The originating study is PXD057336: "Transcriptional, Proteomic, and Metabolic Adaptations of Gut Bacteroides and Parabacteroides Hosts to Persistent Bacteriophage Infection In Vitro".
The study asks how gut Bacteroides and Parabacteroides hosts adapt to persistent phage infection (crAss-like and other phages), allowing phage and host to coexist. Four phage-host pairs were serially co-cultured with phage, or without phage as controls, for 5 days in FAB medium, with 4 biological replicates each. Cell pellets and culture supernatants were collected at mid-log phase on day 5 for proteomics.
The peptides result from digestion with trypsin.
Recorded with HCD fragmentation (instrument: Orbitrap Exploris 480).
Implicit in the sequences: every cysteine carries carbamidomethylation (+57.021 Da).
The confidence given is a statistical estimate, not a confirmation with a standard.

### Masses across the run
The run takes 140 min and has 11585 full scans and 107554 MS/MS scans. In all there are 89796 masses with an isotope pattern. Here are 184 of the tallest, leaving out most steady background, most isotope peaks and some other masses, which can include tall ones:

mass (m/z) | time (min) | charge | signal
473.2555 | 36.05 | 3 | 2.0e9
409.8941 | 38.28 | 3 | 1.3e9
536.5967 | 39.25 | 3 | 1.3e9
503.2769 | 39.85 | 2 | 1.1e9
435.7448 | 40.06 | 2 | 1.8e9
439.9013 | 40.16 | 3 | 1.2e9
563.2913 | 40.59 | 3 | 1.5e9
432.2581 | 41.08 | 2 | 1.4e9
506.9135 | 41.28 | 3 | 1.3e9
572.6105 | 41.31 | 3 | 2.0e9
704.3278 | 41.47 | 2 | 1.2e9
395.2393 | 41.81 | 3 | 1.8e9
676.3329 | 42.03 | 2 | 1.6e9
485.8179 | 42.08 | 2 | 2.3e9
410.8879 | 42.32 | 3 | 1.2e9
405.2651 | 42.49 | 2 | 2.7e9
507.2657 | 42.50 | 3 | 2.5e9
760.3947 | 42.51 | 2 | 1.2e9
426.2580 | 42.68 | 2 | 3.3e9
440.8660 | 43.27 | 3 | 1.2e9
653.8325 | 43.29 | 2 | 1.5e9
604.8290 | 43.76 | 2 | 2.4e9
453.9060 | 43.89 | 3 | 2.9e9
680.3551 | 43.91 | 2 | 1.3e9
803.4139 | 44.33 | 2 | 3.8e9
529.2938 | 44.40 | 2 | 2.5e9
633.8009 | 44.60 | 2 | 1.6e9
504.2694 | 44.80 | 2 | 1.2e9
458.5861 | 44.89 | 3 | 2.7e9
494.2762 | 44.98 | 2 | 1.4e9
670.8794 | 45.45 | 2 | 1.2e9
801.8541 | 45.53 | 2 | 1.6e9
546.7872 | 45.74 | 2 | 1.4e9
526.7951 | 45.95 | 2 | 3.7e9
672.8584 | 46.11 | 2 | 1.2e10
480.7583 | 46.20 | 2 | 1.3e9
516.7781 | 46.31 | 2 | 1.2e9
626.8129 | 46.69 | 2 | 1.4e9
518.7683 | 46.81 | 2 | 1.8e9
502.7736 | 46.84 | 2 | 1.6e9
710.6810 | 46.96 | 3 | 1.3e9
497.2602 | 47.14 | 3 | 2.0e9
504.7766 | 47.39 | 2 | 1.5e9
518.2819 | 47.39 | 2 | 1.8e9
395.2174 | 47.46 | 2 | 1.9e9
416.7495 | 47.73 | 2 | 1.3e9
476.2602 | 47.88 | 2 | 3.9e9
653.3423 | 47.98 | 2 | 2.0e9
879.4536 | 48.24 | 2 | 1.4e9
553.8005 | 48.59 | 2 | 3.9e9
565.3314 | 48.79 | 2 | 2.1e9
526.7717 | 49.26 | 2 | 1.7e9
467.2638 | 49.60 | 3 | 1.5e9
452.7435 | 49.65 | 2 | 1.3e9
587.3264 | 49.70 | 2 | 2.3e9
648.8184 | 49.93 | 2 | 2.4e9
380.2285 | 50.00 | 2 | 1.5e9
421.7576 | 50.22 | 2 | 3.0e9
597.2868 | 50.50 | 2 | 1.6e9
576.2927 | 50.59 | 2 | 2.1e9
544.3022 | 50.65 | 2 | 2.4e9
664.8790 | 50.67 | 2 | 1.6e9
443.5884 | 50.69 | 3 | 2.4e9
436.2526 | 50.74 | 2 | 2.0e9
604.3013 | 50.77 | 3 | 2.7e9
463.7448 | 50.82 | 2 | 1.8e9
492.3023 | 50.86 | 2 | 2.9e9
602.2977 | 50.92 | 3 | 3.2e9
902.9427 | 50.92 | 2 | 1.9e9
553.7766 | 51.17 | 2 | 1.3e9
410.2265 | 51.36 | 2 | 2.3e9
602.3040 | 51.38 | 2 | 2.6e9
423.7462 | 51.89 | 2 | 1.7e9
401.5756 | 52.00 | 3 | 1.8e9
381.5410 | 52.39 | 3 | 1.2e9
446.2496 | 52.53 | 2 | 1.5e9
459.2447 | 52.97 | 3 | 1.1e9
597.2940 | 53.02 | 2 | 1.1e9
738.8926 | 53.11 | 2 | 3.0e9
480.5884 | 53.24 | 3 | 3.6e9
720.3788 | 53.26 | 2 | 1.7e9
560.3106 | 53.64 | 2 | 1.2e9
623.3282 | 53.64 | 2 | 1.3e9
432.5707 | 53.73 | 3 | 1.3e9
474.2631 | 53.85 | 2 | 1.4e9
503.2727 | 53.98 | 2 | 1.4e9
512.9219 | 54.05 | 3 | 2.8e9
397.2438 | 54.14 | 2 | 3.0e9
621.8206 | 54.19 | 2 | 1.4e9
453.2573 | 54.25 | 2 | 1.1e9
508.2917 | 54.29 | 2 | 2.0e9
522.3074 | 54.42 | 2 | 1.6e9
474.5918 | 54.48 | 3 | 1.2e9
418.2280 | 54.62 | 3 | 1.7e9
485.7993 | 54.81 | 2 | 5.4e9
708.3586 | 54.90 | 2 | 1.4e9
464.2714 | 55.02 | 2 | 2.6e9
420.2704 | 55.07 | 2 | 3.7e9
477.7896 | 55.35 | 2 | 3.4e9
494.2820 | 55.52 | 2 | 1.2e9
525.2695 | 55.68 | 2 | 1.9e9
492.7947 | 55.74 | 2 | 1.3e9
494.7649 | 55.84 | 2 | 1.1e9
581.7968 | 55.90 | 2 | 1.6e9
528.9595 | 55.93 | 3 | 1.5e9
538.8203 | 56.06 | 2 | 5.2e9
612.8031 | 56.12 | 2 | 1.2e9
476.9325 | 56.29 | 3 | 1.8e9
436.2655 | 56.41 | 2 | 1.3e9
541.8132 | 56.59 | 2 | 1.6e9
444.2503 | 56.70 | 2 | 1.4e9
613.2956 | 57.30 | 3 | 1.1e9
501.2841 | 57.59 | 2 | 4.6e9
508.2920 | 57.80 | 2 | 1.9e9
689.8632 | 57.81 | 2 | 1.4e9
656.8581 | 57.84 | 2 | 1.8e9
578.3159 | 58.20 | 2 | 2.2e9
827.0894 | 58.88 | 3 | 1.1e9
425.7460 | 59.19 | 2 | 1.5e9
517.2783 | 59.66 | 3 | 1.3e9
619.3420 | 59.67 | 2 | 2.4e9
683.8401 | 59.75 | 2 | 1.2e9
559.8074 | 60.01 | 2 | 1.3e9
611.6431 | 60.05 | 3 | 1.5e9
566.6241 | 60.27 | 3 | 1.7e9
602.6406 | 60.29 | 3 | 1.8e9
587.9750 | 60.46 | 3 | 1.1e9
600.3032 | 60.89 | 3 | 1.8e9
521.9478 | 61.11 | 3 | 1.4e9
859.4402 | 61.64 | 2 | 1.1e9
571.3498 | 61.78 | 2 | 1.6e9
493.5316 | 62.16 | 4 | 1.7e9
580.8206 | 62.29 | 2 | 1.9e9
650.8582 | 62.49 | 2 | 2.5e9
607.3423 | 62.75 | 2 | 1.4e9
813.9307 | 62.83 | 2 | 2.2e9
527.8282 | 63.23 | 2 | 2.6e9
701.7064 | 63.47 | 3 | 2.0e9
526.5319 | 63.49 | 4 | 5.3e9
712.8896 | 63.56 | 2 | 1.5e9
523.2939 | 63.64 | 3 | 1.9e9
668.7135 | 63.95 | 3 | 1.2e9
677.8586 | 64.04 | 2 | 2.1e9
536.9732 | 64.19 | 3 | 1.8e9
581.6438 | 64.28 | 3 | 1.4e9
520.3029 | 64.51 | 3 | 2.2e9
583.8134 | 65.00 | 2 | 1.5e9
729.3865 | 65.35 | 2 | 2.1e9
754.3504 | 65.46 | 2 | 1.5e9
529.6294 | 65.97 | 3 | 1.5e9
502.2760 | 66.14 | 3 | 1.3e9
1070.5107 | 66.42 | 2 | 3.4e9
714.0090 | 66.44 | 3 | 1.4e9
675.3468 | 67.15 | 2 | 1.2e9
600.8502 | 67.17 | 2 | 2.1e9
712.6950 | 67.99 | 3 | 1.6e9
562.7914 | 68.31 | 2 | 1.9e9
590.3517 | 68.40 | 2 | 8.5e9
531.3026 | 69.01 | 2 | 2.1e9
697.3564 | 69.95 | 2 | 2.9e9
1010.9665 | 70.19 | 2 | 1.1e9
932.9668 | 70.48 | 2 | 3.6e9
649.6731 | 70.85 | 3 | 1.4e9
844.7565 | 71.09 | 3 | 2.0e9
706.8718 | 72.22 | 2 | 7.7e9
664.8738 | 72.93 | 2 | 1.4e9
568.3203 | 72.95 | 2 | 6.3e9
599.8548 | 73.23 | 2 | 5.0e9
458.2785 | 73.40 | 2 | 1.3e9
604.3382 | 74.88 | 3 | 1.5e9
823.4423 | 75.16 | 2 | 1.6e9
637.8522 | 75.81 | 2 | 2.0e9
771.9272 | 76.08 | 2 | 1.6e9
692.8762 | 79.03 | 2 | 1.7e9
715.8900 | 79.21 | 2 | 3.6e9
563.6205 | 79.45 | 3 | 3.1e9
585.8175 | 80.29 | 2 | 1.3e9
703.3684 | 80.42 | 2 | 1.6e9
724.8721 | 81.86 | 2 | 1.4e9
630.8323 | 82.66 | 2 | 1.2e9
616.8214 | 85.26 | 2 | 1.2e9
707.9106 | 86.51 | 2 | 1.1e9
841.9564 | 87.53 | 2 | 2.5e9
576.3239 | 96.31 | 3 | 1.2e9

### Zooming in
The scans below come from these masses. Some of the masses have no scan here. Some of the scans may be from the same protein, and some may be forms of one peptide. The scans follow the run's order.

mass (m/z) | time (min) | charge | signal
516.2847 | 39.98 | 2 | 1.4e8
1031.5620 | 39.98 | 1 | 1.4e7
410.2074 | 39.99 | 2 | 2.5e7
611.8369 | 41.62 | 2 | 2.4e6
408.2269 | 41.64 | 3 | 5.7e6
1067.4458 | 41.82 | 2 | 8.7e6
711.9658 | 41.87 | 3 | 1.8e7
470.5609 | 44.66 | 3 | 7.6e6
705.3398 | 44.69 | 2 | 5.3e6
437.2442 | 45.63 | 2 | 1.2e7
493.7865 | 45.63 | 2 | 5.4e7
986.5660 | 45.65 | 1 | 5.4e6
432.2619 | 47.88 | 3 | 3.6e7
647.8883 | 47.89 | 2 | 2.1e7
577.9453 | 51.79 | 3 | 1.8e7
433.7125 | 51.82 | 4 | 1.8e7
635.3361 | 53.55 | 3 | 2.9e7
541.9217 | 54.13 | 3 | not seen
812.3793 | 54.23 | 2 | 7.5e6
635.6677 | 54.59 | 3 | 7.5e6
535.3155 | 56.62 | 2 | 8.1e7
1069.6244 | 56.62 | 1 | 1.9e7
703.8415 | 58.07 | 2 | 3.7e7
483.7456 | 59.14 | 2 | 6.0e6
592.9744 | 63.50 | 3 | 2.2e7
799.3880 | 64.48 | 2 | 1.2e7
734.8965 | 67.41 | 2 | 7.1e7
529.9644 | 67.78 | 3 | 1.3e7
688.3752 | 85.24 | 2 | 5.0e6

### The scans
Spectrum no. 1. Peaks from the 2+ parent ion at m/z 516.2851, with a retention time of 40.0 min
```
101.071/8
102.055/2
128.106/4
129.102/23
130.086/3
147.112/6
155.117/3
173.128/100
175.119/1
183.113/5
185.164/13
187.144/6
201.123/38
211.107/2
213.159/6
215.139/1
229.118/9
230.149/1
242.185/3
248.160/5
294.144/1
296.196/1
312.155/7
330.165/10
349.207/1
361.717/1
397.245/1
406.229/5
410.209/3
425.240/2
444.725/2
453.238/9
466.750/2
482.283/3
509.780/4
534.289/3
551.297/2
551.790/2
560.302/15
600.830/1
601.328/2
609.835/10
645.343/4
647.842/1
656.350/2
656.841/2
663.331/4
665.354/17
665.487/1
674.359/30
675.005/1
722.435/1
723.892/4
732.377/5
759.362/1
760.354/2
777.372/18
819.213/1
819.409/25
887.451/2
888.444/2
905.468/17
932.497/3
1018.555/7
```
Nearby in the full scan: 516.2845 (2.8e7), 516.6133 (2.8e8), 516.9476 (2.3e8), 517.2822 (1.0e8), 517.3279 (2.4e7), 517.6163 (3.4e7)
Peak annotations:
- y1, 175.119
- y4, 482.283
- y5, 645.343
- y6, 732.377
- y7, 819.409
- y7 2+, 410.209
- y8, 932.497
- y8 2+, 466.750
- b2, 213.159
- a2, 185.164
Potential peptides: {"VLSSYGHIR": "highly likely, 90%"}
From: DNA topoisomerase 1 (topA, A0AB37MI84, Bacteroides intestinalis)
Likely interfering peptide: TVEVTLKNEQGTTK (3+, m/z 516.61): y1 147.112, b2 201.123, y2 248.160, b3 330.165, y3 349.207, y4 406.229, y5 534.289, y6 663.331, y7 777.372, y8 905.468, y9 1018.555

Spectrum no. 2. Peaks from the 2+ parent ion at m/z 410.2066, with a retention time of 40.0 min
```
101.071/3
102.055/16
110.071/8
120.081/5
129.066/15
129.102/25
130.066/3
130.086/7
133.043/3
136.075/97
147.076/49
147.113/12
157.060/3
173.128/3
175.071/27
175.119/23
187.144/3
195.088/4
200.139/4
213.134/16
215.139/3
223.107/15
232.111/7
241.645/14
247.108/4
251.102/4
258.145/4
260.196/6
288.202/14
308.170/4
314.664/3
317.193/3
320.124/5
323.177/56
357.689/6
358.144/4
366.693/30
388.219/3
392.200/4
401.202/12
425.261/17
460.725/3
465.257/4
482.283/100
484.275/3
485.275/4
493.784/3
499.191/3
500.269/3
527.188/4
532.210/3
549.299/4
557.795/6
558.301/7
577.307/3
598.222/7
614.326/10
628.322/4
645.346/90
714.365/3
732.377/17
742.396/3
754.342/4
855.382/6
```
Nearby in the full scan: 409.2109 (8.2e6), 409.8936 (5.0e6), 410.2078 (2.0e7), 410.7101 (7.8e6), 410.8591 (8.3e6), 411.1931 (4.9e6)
Compared with scan 1, this peptide measures about 212.16 Da lighter. The two peak together, so the shorter may have broken off the longer in the ion source. Recurring here: scan 1's y1, y4, y5 and y6.
Peak annotations:
- y1, 175.119
- y2, 288.202
- y3, 425.261
- y4, 482.283
- y4 2+, 241.645
- y5, 645.346
- y5 2+, 323.177
- y6, 732.377
- y6 2+, 366.693
- b2, 175.071
- b5, 532.210
- y4-NH3, 465.257
- y5-NH3, 628.322
- y5-NH3 2+, 314.664
- y6-H2O, 714.365
- y6-H2O 2+, 357.689
- b2-H2O, 157.060
- b3-H2O, 320.124
- a2, 147.076
- parent-H2O 2+, 401.202
- internal GH, 195.088
- internal SY-CO, 223.107
- internal SY, 251.102
- internal GHI, 308.170
- immonium H, 110.071
- immonium Y, 136.075
Potential peptides: {"SSYGHIR": "almost certain, 99%"}
From: DNA topoisomerase 1 (topA, A0AB37MI84, Bacteroides intestinalis)

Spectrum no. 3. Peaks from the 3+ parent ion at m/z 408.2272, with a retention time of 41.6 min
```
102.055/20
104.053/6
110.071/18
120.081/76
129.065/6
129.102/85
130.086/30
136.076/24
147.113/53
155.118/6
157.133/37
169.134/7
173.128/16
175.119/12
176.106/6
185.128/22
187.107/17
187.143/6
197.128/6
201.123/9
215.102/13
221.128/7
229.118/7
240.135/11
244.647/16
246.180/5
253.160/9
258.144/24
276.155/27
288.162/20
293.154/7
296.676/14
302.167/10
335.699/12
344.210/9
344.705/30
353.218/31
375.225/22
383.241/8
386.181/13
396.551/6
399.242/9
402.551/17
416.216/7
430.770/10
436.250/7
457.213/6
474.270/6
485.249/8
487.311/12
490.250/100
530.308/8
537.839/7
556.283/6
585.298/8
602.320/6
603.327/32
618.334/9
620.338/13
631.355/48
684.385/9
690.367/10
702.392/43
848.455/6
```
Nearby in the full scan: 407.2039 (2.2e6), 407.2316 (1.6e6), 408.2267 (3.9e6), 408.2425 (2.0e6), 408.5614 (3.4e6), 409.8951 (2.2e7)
Peak annotations:
- y1, 147.113
- y2, 276.155
- y3, 375.225
- y4, 490.250
- y5, 603.327
- y5 2+, 302.167
- y6, 690.367
- b2 2+, 129.102
- b5, 620.338
- b7, 848.455
- b8 2+, 474.270
- y1-NH3, 130.086
- y2-H2O, 258.144
- b5-H2O, 602.320
- b7-NH3 2+, 416.216
- parent-NH3 3+, 402.551
- internal SI-CO, 173.128
- internal DV-CO, 187.107
- internal SI, 201.123
- internal DV, 215.102
- internal ID, 229.118
- immonium E, 102.055
- immonium F, 120.081
Potential peptides: {"KKEFSIDVEK": "almost certain, 99%"}
From: DNA topoisomerase 1 (topA, A0AB37MI84, Bacteroides intestinalis)
Likely interfering peptide: LATFHVK (2+, m/z 408.24): b2 185.128, y2 246.180, y3 383.241, y4 530.308, y5 631.355, y6 702.392

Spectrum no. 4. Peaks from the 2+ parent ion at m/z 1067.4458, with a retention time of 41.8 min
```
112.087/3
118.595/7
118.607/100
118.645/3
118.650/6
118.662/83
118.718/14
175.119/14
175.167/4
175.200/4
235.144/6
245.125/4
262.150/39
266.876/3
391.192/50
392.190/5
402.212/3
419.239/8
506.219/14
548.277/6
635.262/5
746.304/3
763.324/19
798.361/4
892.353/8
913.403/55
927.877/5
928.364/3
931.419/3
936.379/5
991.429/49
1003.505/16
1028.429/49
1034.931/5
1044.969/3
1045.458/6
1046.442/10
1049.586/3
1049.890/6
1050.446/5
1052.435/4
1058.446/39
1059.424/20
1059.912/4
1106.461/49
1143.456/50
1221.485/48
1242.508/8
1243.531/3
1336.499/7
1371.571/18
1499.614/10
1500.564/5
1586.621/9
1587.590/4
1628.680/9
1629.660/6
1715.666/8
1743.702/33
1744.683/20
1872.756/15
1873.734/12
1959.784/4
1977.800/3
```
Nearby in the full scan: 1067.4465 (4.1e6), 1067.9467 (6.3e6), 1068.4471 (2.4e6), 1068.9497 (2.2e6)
Peak annotations:
- y1, 175.119
- y2, 262.150
- y3, 391.192
- y4, 506.219
- y5, 635.262
- y6, 763.324
- y7, 892.353
- y8, 991.429
- y9, 1106.461
- y10, 1221.485
- y11, 1336.499
- y13, 1586.621
- y14, 1715.666
- y15 2+, 936.379
- b3, 419.239
- b4, 548.277
- b7, 913.403
- b8, 1028.429
- b9, 1143.456
- b10, 1242.508
- b11, 1371.571
- b12, 1499.614
- b13, 1628.680
- b14, 1743.702
- b15, 1872.756
- b16, 1959.784
- y6-NH3, 746.304
- b2-H2O, 245.125
- b3-NH3, 402.212
- b15-H2O 2+, 927.877
- b15-NH3 2+, 928.364
- a2, 235.144
- parent-H2O 2+, 1058.446
- immonium R-NH3, 112.087
Potential peptides: {"VYRESYDDDVEQEDESR": "almost certain, 99%"}
From: DNA topoisomerase 1 (topA, A0AB37MI84, Bacteroides intestinalis)

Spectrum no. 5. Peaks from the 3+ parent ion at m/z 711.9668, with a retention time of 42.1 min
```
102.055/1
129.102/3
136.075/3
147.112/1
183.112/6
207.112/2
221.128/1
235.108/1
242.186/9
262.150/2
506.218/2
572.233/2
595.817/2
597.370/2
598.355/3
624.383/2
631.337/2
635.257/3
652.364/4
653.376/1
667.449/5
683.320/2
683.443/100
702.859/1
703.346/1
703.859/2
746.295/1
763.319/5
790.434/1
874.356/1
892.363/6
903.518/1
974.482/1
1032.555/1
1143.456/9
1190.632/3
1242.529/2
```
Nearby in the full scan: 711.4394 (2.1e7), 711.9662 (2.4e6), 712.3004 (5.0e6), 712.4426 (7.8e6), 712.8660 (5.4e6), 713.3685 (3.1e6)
The same neutral mass as scan 4, in a different charge state and at about the same time. Recurring here: scan 4's b9, b10, y2, y4, y5, y6 and y7.
Peak annotations:
- y2, 262.150
- y4, 506.218
- y5, 635.257
- y6, 763.319
- y7, 892.363
- b9, 1143.456
- b9 2+, 572.233
- b10, 1242.529
- y6-NH3, 746.295
- y7-H2O, 874.356
- immonium E, 102.055
- immonium Y, 136.075
Potential peptides: {"VYRESYDDDVEQEDESR": "highly likely, 90%"}
From: DNA topoisomerase 1 (topA, A0AB37MI84, Bacteroides intestinalis)

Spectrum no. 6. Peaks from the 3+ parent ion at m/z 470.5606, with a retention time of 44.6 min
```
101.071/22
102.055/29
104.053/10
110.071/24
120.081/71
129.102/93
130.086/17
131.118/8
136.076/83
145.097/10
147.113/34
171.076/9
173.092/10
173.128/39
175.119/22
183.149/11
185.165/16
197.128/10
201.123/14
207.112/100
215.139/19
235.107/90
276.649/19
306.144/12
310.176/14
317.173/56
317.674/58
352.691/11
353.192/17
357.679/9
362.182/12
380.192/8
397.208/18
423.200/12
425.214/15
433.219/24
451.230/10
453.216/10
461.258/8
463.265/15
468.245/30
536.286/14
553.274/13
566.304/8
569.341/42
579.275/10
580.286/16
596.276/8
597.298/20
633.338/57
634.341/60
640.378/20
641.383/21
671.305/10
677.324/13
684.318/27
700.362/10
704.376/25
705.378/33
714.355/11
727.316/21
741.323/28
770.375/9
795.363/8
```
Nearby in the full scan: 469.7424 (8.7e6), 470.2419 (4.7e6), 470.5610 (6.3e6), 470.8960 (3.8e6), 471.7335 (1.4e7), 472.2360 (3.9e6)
Peak annotations:
- y1, 147.113
- y2, 310.176
- y3, 397.208
- y4, 468.245
- y6, 684.318
- b3, 380.192
- b4, 451.230
- y1-H2O, 129.102
- y1-NH3, 130.086
- y5-H2O, 579.275
- b3-H2O, 362.182
- b4-H2O, 433.219
- b5-H2O, 580.286
- a1, 102.055
- a2, 215.139
- immonium Q, 101.071
- immonium H, 110.071
- immonium F, 120.081
- immonium Y, 136.076
Potential peptides: {"EIHAFQSEASYK": "almost certain, 99%"}
From: DNA topoisomerase 1 (topA, A0AB37MI84, Bacteroides intestinalis)

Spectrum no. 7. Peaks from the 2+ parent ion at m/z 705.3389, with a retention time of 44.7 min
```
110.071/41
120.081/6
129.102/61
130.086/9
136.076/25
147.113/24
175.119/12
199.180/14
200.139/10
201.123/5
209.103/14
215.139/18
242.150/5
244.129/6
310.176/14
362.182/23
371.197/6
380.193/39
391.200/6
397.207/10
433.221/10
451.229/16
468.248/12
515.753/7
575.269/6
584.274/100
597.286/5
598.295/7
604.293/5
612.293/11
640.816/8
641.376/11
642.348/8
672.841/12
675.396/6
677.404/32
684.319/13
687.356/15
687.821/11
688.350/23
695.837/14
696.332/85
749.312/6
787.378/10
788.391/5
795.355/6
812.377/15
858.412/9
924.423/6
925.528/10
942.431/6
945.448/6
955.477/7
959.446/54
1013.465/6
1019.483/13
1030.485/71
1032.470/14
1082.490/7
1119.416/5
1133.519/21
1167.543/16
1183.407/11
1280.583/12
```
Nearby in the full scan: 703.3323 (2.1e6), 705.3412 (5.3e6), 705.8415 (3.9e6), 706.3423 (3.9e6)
Same neutral mass as scan 6, in a different charge state and at about the same time. Shared peaks include that scan's b3, b4, y1, y2, y3, y4 and y6.
Peak annotations:
- y1, 147.113
- y2, 310.176
- y3, 397.207
- y4, 468.248
- y5, 597.286
- y6, 684.319
- y7, 812.377
- y8, 959.446
- y9, 1030.485
- y10, 1167.543
- y10 2+, 584.274
- y11 2+, 640.816
- b3, 380.193
- b4, 451.229
- b5, 598.295
- b8, 942.431
- b9, 1013.465
- y1-H2O, 129.102
- y1-NH3, 130.086
- y7-NH3, 795.355
- y10-H2O 2+, 575.269
- b3-H2O, 362.182
- b4-H2O, 433.221
- b8-H2O, 924.423
- b10-H2O, 1082.490
- a2, 215.139
- parent-H2O 2+, 696.332
- internal HA, 209.103
- immonium H, 110.071
- immonium F, 120.081
- immonium Y, 136.076
Potential peptides: {"EIHAFQSEASYK": "almost certain, 99%"}
From: DNA topoisomerase 1 (topA, A0AB37MI84, Bacteroides intestinalis)

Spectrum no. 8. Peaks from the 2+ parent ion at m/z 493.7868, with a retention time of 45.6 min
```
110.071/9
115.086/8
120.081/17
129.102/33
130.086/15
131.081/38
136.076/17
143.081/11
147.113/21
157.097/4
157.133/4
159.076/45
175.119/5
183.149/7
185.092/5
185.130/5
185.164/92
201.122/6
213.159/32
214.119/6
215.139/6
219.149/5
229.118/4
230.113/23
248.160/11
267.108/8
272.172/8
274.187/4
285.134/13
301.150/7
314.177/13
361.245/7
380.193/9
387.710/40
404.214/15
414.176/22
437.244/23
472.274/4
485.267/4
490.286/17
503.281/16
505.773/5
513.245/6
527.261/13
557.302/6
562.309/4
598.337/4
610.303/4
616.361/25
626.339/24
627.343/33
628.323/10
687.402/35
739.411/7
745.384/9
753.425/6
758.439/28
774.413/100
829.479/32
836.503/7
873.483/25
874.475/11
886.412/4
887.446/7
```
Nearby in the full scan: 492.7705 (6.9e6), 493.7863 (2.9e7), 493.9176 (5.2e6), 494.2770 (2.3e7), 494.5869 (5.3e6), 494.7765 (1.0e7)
Peak annotations:
- y1, 147.113
- y2, 248.160
- y3, 361.245
- y4, 490.286
- y5, 627.343
- y5 2+, 314.177
- y6, 774.413
- y6 2+, 387.710
- y7, 873.483
- y7 2+, 437.244
- b2, 213.159
- b6, 739.411
- y1-H2O, 129.102
- y1-NH3, 130.086
- y4-H2O, 472.274
- a2, 185.164
- parent-NH3 2+, 485.267
- internal IT, 215.139
- internal HE, 267.108
- internal FH, 285.134
- internal HEI, 380.193
- internal FHE, 414.176
- internal VFHE, 513.245
- internal FHEI, 527.261
- immonium H, 110.071
- immonium F, 120.081
Potential peptides: {"IVFHEITK": "almost certain, 99%"}
From: DNA topoisomerase 1 (topA, A0AB37MI84, Bacteroides intestinalis)
Likely interfering peptide: SAAAALVGAEK (2+, m/z 494.28): b2 159.076, b3 230.113, b4 301.150, y4 404.214, y5 503.281, y6 616.361, y7 687.402, y8 758.439, y9 829.479

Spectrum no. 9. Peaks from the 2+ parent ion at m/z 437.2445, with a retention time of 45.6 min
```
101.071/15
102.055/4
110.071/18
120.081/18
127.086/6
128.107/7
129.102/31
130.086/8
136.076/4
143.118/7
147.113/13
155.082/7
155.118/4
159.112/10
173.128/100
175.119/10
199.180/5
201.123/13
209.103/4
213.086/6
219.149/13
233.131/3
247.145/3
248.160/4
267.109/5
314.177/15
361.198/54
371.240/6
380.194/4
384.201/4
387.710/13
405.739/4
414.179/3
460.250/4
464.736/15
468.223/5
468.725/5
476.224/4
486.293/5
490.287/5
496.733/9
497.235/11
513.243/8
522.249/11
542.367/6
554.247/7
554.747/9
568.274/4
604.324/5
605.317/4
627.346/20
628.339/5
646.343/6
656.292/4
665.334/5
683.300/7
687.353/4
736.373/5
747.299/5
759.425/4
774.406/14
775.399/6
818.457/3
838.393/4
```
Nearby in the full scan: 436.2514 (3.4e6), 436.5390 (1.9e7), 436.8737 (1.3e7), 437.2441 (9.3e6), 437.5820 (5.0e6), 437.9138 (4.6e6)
Against scan 8, the neutral mass is about 113.08 Da lighter. The two peak together, so the shorter may have broken off the longer in the ion source. Recurring here: that scan's y1, y2, y4, y5, y5 2+ and y6 2+.
Peak annotations:
- y1, 147.113
- y2, 248.160
- y4, 490.287
- y5, 627.346
- y5 2+, 314.177
- y6 2+, 387.710
- b2, 247.145
- b3, 384.201
- b4, 513.243
- y1-H2O, 129.102
- y1-NH3, 130.086
- a2, 219.149
- internal HEI, 380.194
- internal FHE, 414.179
- immonium E, 102.055
- immonium H, 110.071
- immonium F, 120.081
Potential peptides: {"VFHEITK": "almost certain, 99%"}
From: DNA topoisomerase 1 (topA, A0AB37MI84, Bacteroides intestinalis)

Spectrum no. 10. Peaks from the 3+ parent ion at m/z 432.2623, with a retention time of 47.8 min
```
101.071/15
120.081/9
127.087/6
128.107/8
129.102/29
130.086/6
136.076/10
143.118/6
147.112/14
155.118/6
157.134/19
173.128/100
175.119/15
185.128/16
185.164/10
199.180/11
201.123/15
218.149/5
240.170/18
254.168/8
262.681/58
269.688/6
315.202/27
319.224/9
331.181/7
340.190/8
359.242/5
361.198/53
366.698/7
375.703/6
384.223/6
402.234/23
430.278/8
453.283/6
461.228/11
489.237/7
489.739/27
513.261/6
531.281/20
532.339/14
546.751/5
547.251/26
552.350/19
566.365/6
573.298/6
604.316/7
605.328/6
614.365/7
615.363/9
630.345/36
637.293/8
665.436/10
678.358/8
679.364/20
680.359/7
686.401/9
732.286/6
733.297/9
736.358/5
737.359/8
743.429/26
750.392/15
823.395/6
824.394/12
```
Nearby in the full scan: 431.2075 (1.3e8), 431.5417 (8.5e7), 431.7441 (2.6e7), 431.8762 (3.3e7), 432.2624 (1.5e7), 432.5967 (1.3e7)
Peak annotations:
- y1, 147.112
- y2, 218.149
- y3, 315.202
- y4, 402.234
- y5, 531.281
- y6, 630.345
- y7, 743.429
- b4, 453.283
- b5, 552.350
- b6, 665.436
- y1-H2O, 129.102
- y1-NH3, 130.086
- y2-NH3, 201.123
- y4-H2O, 384.223
Potential peptides: {"PKNLVIVESPAK": "almost certain, 99%"}
From: DNA topoisomerase 1 (topA, A0AB37MI84, Bacteroides intestinalis)

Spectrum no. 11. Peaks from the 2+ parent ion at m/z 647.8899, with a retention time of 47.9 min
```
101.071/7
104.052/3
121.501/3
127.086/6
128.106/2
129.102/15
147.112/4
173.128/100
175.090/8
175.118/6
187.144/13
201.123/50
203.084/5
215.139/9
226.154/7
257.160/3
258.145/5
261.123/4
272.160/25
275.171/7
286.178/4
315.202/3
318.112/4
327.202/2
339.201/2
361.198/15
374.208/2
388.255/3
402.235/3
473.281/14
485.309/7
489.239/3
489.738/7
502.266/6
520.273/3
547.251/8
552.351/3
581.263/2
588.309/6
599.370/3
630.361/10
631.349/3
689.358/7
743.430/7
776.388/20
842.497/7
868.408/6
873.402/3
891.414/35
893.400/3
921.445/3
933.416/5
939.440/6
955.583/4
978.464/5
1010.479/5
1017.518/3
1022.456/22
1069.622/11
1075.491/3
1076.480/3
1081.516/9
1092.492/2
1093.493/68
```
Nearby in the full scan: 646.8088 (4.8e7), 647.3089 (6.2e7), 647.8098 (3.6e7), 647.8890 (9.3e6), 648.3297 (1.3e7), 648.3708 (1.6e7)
Same neutral mass as scan 10, at another charge and at about the same time. Shared peaks include scan 10's b5, y1, y3, y4 and y7.
Peak annotations:
- y1, 147.112
- y3, 315.202
- y4, 402.235
- y7, 743.430
- y8, 842.497
- y9, 955.583
- y10, 1069.622
- y11 2+, 599.370
- b2, 226.154
- b5, 552.351
- y1-H2O, 129.102
- y2-NH3, 201.123
Potential peptides: {"PKNLVIVESPAK": "almost certain, 99%"}
From: DNA topoisomerase 1 (topA, A0AB37MI84, Bacteroides intestinalis)
Likely interfering peptide: TVAMDSTDGLQR (2+, m/z 647.31): y1 175.118, b3 272.160, y4 473.281, y5 588.309, y6 689.358, y7 776.388, y8 891.414, y9 1022.456, y10 1093.493

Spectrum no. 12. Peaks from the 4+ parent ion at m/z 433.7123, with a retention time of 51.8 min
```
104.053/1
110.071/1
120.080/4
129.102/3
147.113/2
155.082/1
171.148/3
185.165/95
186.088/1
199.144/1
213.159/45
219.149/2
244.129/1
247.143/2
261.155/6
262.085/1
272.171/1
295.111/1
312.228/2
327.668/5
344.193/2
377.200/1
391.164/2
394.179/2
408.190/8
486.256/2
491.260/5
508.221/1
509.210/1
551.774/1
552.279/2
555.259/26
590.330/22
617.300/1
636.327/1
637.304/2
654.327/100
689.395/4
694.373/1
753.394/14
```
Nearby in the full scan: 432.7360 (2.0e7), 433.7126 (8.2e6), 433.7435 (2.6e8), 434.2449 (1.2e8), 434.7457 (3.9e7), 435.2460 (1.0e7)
Peak annotations:
- y2, 272.171
- y8 2+, 486.256
- y9 2+, 551.774
- y10 2+, 617.300
- y5-NH3, 654.327
- y5-NH3 2+, 327.668
- immonium M, 104.053
- immonium H, 110.071
- y9 2+ isotope, 552.279
Potential peptides: {"EAIANMMGDKYVHPR": "highly likely, 90%"}
From: DNA topoisomerase 1 (topA, A0AB37MI84, Bacteroides intestinalis)
Likely interfering peptide: LVVFM(+15.99)NK (2+, m/z 433.74): y1 147.113, b2 213.159, y2 261.155, b3 312.228, y3 408.190, y4 555.259, y6 753.394

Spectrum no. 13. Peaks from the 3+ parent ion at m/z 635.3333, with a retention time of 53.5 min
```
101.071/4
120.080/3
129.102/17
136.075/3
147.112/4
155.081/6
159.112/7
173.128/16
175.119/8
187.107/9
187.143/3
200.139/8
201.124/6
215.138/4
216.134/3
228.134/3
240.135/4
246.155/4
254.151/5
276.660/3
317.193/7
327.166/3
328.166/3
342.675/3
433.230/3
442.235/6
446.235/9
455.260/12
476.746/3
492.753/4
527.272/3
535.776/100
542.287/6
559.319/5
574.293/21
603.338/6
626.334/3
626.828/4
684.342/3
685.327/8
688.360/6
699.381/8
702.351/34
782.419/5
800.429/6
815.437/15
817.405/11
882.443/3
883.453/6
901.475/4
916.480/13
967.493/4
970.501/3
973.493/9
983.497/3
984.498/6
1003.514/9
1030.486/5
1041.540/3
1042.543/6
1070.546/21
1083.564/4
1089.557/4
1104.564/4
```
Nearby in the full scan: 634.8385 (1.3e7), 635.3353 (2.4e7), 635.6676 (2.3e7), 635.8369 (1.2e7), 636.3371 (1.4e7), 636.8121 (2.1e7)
Peak annotations:
- y1, 175.119
- y2, 246.155
- y3, 317.193
- y4, 446.235
- y5, 574.293
- y6, 702.351
- y7, 815.437
- y8, 916.480
- y9, 1003.514
- y10, 1104.564
- b2, 216.134
- b5, 455.260
- b5 2+, 228.134
- b6 2+, 276.660
- b7, 699.381
- b8, 800.429
- b9, 901.475
- b11, 1089.557
- y6-H2O, 684.342
- y6-NH3, 685.327
- y6-H2O 2+, 342.675
- b8-H2O, 782.419
- b9-H2O 2+, 442.235
- b10-H2O, 970.501
- internal PAA, 240.135
- internal SPAA, 327.166
- immonium Q, 101.071
- immonium F, 120.080
Potential peptides: {"KSPAAPFTTSTLQQEAAR": "almost certain, 99%"}
From: DNA topoisomerase 1 (topA, A0AB37MI84, Bacteroides intestinalis)
Likely interfering peptide: TVPGVEEGVVER (2+, m/z 635.83): b2 201.124, y5 559.319, y6 688.360, y7 817.405, y9 973.493, y10 1070.546

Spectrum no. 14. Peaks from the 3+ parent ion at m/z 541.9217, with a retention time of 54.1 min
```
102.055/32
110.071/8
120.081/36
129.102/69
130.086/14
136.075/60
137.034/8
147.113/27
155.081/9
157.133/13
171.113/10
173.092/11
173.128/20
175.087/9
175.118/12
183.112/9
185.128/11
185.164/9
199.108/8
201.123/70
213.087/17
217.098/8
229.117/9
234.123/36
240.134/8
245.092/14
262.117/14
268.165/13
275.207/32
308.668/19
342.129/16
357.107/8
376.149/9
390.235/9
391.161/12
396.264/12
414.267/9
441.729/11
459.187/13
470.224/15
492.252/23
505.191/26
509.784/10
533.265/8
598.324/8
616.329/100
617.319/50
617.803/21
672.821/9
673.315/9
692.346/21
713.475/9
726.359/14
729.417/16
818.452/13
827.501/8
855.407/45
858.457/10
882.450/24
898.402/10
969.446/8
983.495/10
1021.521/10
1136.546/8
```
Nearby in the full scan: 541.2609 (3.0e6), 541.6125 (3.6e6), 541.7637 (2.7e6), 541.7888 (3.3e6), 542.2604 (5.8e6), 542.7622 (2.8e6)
Peak annotations:
- y1, 147.113
- y2, 275.207
- y3, 390.235
- y5, 616.329
- y5 2+, 308.668
- y6, 729.417
- y7, 858.457
- y8, 1021.521
- y9, 1136.546
- b2, 262.117
- b3, 391.161
- y1-H2O, 129.102
- y1-NH3, 130.086
- y5-H2O, 598.324
- y11-H2O 2+, 672.821
- y11-NH3 2+, 673.315
- b2-NH3, 245.092
- a2, 234.123
- internal EPD, 342.129
- internal PDY, 376.149
- internal PEDK, 470.224
- internal EPDY, 505.191
- immonium E, 102.055
- immonium F, 120.081
- immonium Y, 136.075
Potential peptides: {"NFEPDYEIPEDKK": "almost certain, 99%"}
From: DNA topoisomerase 1 (topA, A0AB37MI84, Bacteroides intestinalis)

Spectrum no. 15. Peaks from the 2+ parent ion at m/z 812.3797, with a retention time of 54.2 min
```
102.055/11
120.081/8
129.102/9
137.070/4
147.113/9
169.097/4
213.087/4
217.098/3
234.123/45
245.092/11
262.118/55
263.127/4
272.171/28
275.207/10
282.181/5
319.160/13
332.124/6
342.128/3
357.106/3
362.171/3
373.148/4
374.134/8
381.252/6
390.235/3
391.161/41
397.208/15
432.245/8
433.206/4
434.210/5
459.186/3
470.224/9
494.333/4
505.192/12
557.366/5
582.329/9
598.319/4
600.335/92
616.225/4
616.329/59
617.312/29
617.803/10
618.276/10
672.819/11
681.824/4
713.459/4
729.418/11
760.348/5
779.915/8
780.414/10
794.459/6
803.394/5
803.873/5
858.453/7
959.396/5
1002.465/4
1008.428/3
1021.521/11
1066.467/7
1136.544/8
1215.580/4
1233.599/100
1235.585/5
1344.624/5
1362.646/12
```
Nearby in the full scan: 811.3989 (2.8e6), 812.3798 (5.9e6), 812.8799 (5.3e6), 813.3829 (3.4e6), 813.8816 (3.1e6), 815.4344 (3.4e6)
The same neutral mass as scan 14, in a different charge state and at about the same time. Recurring here: that scan's y1, y2, y3, y5, y6, y7, y8 and y9.
Peak annotations:
- y1, 147.113
- y2, 275.207
- y3, 390.235
- y5, 616.329
- y6, 729.418
- y7, 858.453
- y8, 1021.521
- y9, 1136.544
- y10, 1233.599
- y11, 1362.646
- y11 2+, 681.824
- b2, 262.118
- b3, 391.161
- b8, 1008.428
- y1-H2O, 129.102
- y5-H2O, 598.319
- y10-H2O, 1215.580
- y11-H2O, 1344.624
- y11-H2O 2+, 672.819
- b2-NH3, 245.092
- b3-H2O, 373.148
- b3-NH3, 374.134
- a2, 234.123
- parent-NH3 2+, 803.873
- internal PD, 213.087
- internal EPD, 342.128
- internal PEDK, 470.224
- internal EPDY, 505.192
- internal PDYEI, 618.276
- immonium E, 102.055
- immonium F, 120.081
Potential peptides: {"NFEPDYEIPEDKK": "almost certain, 99%"}
From: DNA topoisomerase 1 (topA, A0AB37MI84, Bacteroides intestinalis)

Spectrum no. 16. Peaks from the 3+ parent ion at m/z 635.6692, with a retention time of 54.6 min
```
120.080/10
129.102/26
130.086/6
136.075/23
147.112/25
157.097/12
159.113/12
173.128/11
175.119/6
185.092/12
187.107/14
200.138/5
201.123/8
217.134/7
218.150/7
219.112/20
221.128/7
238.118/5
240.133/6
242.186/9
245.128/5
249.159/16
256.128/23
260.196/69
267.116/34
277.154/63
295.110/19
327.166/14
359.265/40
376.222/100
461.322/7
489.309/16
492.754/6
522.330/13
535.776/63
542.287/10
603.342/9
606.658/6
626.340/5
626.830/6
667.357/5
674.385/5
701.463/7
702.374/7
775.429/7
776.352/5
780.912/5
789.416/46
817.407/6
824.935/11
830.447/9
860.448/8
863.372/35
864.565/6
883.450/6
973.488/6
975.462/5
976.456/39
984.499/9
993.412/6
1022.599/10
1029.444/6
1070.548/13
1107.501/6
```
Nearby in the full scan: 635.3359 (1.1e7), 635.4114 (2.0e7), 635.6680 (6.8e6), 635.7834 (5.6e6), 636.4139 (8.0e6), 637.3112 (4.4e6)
Peak annotations:
- y1, 147.112
- y7, 830.447
- y12 2+, 667.357
- y14 2+, 789.416
- y15 2+, 824.935
- y16 2+, 860.448
- b2, 185.092
- b3, 256.128
- b4, 327.166
- y1-H2O, 129.102
- y1-NH3, 130.086
- b3-H2O, 238.118
- a2, 157.097
- immonium F, 120.080
Potential peptides: {"SPAAPFTTSTLQQEAARK at M+1": "highly likely, 90%"}
From: DNA topoisomerase 1 (topA, A0AB37MI84, Bacteroides intestinalis)

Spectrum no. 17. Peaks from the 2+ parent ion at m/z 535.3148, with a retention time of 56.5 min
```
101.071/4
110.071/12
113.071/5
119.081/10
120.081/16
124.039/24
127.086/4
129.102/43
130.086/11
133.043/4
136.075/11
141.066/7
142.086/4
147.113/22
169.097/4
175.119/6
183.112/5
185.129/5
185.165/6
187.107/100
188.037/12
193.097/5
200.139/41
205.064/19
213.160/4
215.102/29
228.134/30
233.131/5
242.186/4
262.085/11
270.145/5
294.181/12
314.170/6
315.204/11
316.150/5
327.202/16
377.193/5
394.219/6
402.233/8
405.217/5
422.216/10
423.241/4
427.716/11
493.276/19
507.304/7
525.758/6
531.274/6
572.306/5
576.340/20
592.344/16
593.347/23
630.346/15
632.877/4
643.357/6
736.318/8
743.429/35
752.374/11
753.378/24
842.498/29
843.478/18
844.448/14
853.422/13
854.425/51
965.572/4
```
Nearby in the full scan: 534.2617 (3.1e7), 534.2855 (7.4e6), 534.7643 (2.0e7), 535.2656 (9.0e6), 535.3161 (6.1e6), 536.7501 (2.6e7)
Relative to scan 10, this peptide measures about 225.15 Da lighter. Shared peaks include scan 10's y1, y3, y4, y5, y6 and y7. Shifted by that mass: that scan's b4 to 228.134 (b2 here), b5 to 327.202 (b3 here).
Peak annotations:
- y1, 147.113
- y3, 315.204
- y4, 402.233
- y5, 531.274
- y6, 630.346
- y7, 743.429
- y8, 842.498
- b2, 228.134
- b3, 327.202
- y1-H2O, 129.102
- y1-NH3, 130.086
- a2, 200.139
Potential peptides: {"NLVIVESPAK": "almost certain, 99%"}
From: DNA topoisomerase 1 (topA, A0AB37MI84, Bacteroides intestinalis)
Likely interfering peptide: DVTCVAQFK (2+, m/z 534.26): b2 215.102, y2 294.181, b3 316.150, y4 493.276, y5 592.344, y6 752.374, y7 853.422

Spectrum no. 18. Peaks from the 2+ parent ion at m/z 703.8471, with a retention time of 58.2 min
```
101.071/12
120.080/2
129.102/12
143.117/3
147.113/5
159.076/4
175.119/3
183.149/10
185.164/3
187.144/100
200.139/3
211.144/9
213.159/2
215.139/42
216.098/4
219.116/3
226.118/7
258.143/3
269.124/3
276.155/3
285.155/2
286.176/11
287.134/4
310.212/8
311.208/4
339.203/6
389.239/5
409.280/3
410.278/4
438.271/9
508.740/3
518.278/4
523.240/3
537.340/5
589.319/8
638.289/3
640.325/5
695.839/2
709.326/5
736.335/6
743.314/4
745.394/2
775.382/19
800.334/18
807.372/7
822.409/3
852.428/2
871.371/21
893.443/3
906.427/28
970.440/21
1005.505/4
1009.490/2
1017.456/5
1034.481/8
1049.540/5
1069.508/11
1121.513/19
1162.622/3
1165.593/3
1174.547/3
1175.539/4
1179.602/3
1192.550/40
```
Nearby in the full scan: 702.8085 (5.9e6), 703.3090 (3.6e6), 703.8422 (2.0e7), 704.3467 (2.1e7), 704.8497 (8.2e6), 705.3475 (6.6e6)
Peak annotations:
- y1, 147.113
- y2, 276.155
- y3, 389.239
- y4, 518.278
- y5, 589.319
- y7, 775.382
- y8, 906.427
- y9, 1034.481
- y10, 1121.513
- y11, 1192.550
- b2, 215.139
- b3, 286.176
- y1-H2O, 129.102
- y2-H2O, 258.143
- y9-NH3, 1017.456
- y9-H2O 2+, 508.740
- y11-H2O, 1174.547
- a2, 187.144
- internal AS, 159.076
- internal SQ, 216.098
- internal ASQ-H2O, 269.124
- internal ASQ, 287.134
- immonium Q, 101.071
Potential peptides: {"TIASQMADAELEK": "almost certain, 99%"}
From: DNA topoisomerase 1 (topA, A0AB37MI84, Bacteroides intestinalis)
Likely interfering peptide: GAPIVVAGGYGM(+15.99)GSR (2+, m/z 704.35): y1 175.119, b3 226.118, b4 339.203, b5 438.271, b6 537.340, y7 743.314, y8 800.334, y9 871.371, y10 970.440, y11 1069.508

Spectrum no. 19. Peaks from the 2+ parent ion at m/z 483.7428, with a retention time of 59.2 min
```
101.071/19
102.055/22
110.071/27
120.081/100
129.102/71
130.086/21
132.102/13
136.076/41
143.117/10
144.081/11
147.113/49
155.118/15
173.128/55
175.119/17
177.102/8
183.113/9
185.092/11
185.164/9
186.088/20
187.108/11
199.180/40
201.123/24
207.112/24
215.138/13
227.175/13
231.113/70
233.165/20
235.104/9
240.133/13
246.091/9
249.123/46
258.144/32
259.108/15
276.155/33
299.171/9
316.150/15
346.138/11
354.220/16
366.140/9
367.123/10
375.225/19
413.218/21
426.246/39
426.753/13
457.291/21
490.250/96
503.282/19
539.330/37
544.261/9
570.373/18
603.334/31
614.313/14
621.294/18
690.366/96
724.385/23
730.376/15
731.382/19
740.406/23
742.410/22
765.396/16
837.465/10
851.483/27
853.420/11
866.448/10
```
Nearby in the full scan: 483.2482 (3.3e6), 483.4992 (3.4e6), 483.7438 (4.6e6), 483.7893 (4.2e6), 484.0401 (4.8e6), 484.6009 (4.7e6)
Relative to scan 3, this peptide measures about 256.19 Da lighter. Recurring here: scan 3's y1, y2, y3, y4, y5 and y6.
Peak annotations:
- y1, 147.113
- y2, 276.155
- y3, 375.225
- y4, 490.250
- y5, 603.334
- y6, 690.366
- y1-H2O, 129.102
- y1-NH3, 130.086
- y2-H2O, 258.144
- b2-H2O, 259.108
- b3-H2O, 346.138
- a1, 102.055
- a2, 249.123
- internal SID, 316.150
- immonium F, 120.081
Potential peptides: {"EFSIDVEK": "almost certain, 99%"}
From: DNA topoisomerase 1 (topA, A0AB37MI84, Bacteroides intestinalis)
Likely interfering peptide: KILADGGSIIIGSHLGRPK (4+, m/z 483.79): y4 457.291, y5 570.373, b8 742.410, y8 851.483

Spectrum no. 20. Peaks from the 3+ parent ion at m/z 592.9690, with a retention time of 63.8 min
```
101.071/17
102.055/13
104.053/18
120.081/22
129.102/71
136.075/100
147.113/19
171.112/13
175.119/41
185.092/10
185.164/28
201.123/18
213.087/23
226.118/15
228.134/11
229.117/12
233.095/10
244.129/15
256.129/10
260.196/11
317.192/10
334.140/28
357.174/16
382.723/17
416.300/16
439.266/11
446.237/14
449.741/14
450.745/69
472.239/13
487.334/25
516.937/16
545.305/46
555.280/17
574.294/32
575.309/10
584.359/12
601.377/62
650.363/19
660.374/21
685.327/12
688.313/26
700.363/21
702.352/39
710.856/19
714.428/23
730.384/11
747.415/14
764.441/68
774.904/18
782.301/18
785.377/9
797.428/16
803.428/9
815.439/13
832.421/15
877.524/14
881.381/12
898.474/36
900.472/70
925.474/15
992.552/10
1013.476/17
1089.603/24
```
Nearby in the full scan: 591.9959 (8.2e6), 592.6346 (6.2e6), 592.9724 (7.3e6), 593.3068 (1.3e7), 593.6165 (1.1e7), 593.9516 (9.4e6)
Peak annotations:
- y1, 175.119
- y3, 317.192
- y4, 446.237
- y5, 574.294
- y6, 702.352
- y7, 815.439
- b2, 185.092
- b3, 256.129
- y6-NH3, 685.327
- y7-H2O, 797.428
- y8-H2O, 898.474
- y8-H2O 2+, 449.741
- a3, 228.134
- immonium Q, 101.071
- immonium E, 102.055
- immonium F, 120.081
Potential peptides: {"SPAAPFTTSTLQQEAAR at M+1": "almost certain, 99%"}
From: DNA topoisomerase 1 (topA, A0AB37MI84, Bacteroides intestinalis)

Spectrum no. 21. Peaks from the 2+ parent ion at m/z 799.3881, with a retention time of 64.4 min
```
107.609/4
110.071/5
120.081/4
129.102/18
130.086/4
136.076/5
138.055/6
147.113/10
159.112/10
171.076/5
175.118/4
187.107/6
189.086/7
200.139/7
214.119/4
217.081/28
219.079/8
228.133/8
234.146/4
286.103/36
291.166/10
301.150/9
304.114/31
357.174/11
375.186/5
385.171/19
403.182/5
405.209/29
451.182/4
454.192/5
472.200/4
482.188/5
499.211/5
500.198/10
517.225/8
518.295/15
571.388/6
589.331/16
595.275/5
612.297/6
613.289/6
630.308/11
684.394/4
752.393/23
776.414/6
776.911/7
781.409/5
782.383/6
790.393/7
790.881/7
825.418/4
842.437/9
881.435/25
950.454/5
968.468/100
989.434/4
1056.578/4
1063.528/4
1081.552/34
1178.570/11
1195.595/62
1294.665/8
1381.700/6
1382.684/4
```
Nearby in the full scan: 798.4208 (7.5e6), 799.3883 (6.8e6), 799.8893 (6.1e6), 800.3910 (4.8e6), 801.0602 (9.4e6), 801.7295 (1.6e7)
Peak annotations:
- y1, 147.113
- y2, 234.146
- y3, 291.166
- y4, 405.209
- y5, 518.295
- y6, 589.331
- y7, 752.393
- y8, 881.435
- y9, 968.468
- y10, 1081.552
- y11, 1195.595
- y12, 1294.665
- y13, 1381.700
- b2, 217.081
- b3, 304.114
- b4, 403.182
- b5, 517.225
- b6, 630.308
- y1-H2O, 129.102
- y1-NH3, 130.086
- y9-H2O, 950.454
- y11-NH3, 1178.570
- b3-H2O, 286.103
- b4-H2O, 385.171
- b5-H2O, 499.211
- b5-NH3, 500.198
- b6-H2O, 612.297
- a2, 189.086
- a4, 375.186
- parent-NH3 2+, 790.881
- internal SV-CO, 159.112
- internal SV, 187.107
- internal NL-CO, 200.139
- internal VN, 214.119
- internal NL, 228.133
- internal SVN, 301.150
- internal SEYA, 451.182
- immonium Y, 136.076
Potential peptides: {"TDSVNLSEYAINGSK": "almost certain, 99%"}
From: DNA topoisomerase 1 (topA, A0AB37MI84, Bacteroides intestinalis)

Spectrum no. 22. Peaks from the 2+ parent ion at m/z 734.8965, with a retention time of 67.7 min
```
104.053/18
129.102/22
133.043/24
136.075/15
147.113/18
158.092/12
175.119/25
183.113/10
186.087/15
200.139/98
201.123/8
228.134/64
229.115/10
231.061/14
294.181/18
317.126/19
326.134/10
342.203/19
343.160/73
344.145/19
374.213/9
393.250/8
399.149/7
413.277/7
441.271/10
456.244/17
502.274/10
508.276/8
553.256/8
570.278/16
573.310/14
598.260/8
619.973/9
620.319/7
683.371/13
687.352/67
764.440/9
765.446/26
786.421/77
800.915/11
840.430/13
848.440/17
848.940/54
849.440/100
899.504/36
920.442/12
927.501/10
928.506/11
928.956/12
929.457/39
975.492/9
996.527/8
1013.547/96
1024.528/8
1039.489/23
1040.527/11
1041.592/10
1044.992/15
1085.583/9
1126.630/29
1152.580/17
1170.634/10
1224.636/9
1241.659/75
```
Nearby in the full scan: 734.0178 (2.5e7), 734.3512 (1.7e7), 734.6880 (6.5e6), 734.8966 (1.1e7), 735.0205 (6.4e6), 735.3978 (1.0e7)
Peak annotations:
- y1, 175.119
- y3, 374.213
- y4, 502.274
- y5, 573.310
- y6, 687.352
- y7, 786.421
- y8, 899.504
- y9, 1013.547
- y10, 1126.630
- y11, 1241.659
- b2, 228.134
- b3, 343.160
- b4, 456.244
- b6, 683.371
- y1-NH3, 158.092
- y9-NH3, 996.527
- y11-NH3, 1224.636
- b3-NH3, 326.134
- b5-NH3, 553.256
- a2, 200.139
- internal NA, 186.087
- internal IDI, 342.203
Potential peptides: {"NIDINLVNAQQAR": "more likely than not, 75%", "NIDLNLVNAQQAR": "less likely, 20%"}
From: DNA topoisomerase 1 (topA, A0AB37MI84, Bacteroides intestinalis)

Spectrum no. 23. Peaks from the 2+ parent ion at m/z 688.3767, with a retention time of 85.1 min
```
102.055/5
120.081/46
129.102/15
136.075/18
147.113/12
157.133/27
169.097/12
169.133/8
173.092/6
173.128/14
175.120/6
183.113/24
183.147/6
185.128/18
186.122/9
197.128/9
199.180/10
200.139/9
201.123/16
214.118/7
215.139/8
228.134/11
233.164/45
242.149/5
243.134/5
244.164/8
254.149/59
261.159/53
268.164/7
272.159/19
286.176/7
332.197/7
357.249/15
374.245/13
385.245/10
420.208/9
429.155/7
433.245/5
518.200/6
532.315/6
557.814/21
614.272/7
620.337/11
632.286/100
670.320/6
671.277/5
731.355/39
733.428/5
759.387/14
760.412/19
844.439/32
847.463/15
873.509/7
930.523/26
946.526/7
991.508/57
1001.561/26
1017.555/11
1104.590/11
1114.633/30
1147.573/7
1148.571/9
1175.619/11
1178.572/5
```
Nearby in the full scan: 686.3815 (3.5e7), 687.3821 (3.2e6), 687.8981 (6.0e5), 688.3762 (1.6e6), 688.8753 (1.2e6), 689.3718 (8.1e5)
Peak annotations:
- y1, 147.113
- y4, 420.208
- y6, 632.286
- y7, 731.355
- y8, 844.439
- y9, 991.508
- y10, 1104.590
- y11, 1175.619
- b2, 201.123
- b3, 272.159
- b4, 385.245
- b5, 532.315
- y1-H2O, 129.102
- y2-H2O, 186.122
- y6-H2O, 614.272
- b2-H2O, 183.113
- b3-H2O, 254.149
- a2, 173.128
- a3, 244.164
- a4, 357.249
- internal AI-CO, 157.133
- internal VP-CO, 169.133
- internal TA, 173.092
- internal AI, 185.128
- internal VP, 197.128
- internal TAI-H2O, 268.164
- internal TAI, 286.176
- internal AIF, 332.197
- internal TAIF, 433.245
- immonium F, 120.081
Potential peptides: {"VTAIFLVPDTDGK": "almost certain, 99%"}
From: DNA topoisomerase 1 (topA, A0AB37MI84, Bacteroides intestinalis)
Likely interfering peptide: FLLAGLTTAAATPK (2+, m/z 687.90): b2 261.159, b3 374.245, y8 760.412, y10 930.523, y11 1001.561

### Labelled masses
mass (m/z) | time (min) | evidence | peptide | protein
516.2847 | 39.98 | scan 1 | VLSSYGHIR | topA
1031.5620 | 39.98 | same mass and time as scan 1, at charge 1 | VLSSYGHIR | topA
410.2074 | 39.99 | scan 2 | SSYGHIR | topA
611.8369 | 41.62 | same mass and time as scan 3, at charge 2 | KKEFSIDVEK | topA
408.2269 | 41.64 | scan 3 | KKEFSIDVEK | topA
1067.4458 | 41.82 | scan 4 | VYRESYDDDVEQEDESR | topA
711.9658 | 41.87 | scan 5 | VYRESYDDDVEQEDESR | topA
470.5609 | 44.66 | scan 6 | EIHAFQSEASYK | topA
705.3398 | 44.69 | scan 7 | EIHAFQSEASYK | topA
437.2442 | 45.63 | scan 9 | VFHEITK | topA
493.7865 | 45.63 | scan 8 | IVFHEITK | topA
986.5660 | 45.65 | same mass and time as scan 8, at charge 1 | IVFHEITK | topA
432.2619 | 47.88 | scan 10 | PKNLVIVESPAK | topA
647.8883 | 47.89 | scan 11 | PKNLVIVESPAK | topA
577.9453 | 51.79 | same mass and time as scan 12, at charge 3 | EAIANMMGDKYVHPR | topA
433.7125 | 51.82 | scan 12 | EAIANMMGDKYVHPR | topA
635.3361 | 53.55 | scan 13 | KSPAAPFTTSTLQQEAAR | topA
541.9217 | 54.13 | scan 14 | NFEPDYEIPEDKK | topA
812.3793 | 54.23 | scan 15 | NFEPDYEIPEDKK | topA
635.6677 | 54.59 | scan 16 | SPAAPFTTSTLQQEAARK at M+1 | topA
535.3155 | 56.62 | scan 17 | NLVIVESPAK | topA
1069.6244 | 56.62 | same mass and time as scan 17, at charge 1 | NLVIVESPAK | topA
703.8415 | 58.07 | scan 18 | TIASQMADAELEK | topA
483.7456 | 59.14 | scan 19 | EFSIDVEK | topA
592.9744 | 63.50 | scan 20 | SPAAPFTTSTLQQEAAR at M+1 | topA
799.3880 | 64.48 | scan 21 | TDSVNLSEYAINGSK | topA
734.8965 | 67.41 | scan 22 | NIDINLVNAQQAR (I or L uncertain) | topA
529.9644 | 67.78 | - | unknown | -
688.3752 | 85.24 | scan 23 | VTAIFLVPDTDGK | topA

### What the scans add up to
- Scans 1, 2, 3, 4, 5, 6, 7, 8, 9, 10, 11, 12, 13, 14, 15, 16, 17, 18, 19, 20, 21, 22 and 23: 19 peptides of DNA topoisomerase 1 (topA, A0AB37MI84, Bacteroides intestinalis). These scans cover residues 2-13, 27-35, 39-61, 108-115, 127-139, 181-205, 247-265, 291-320, 363-375 and 404-420 of its 785 residues.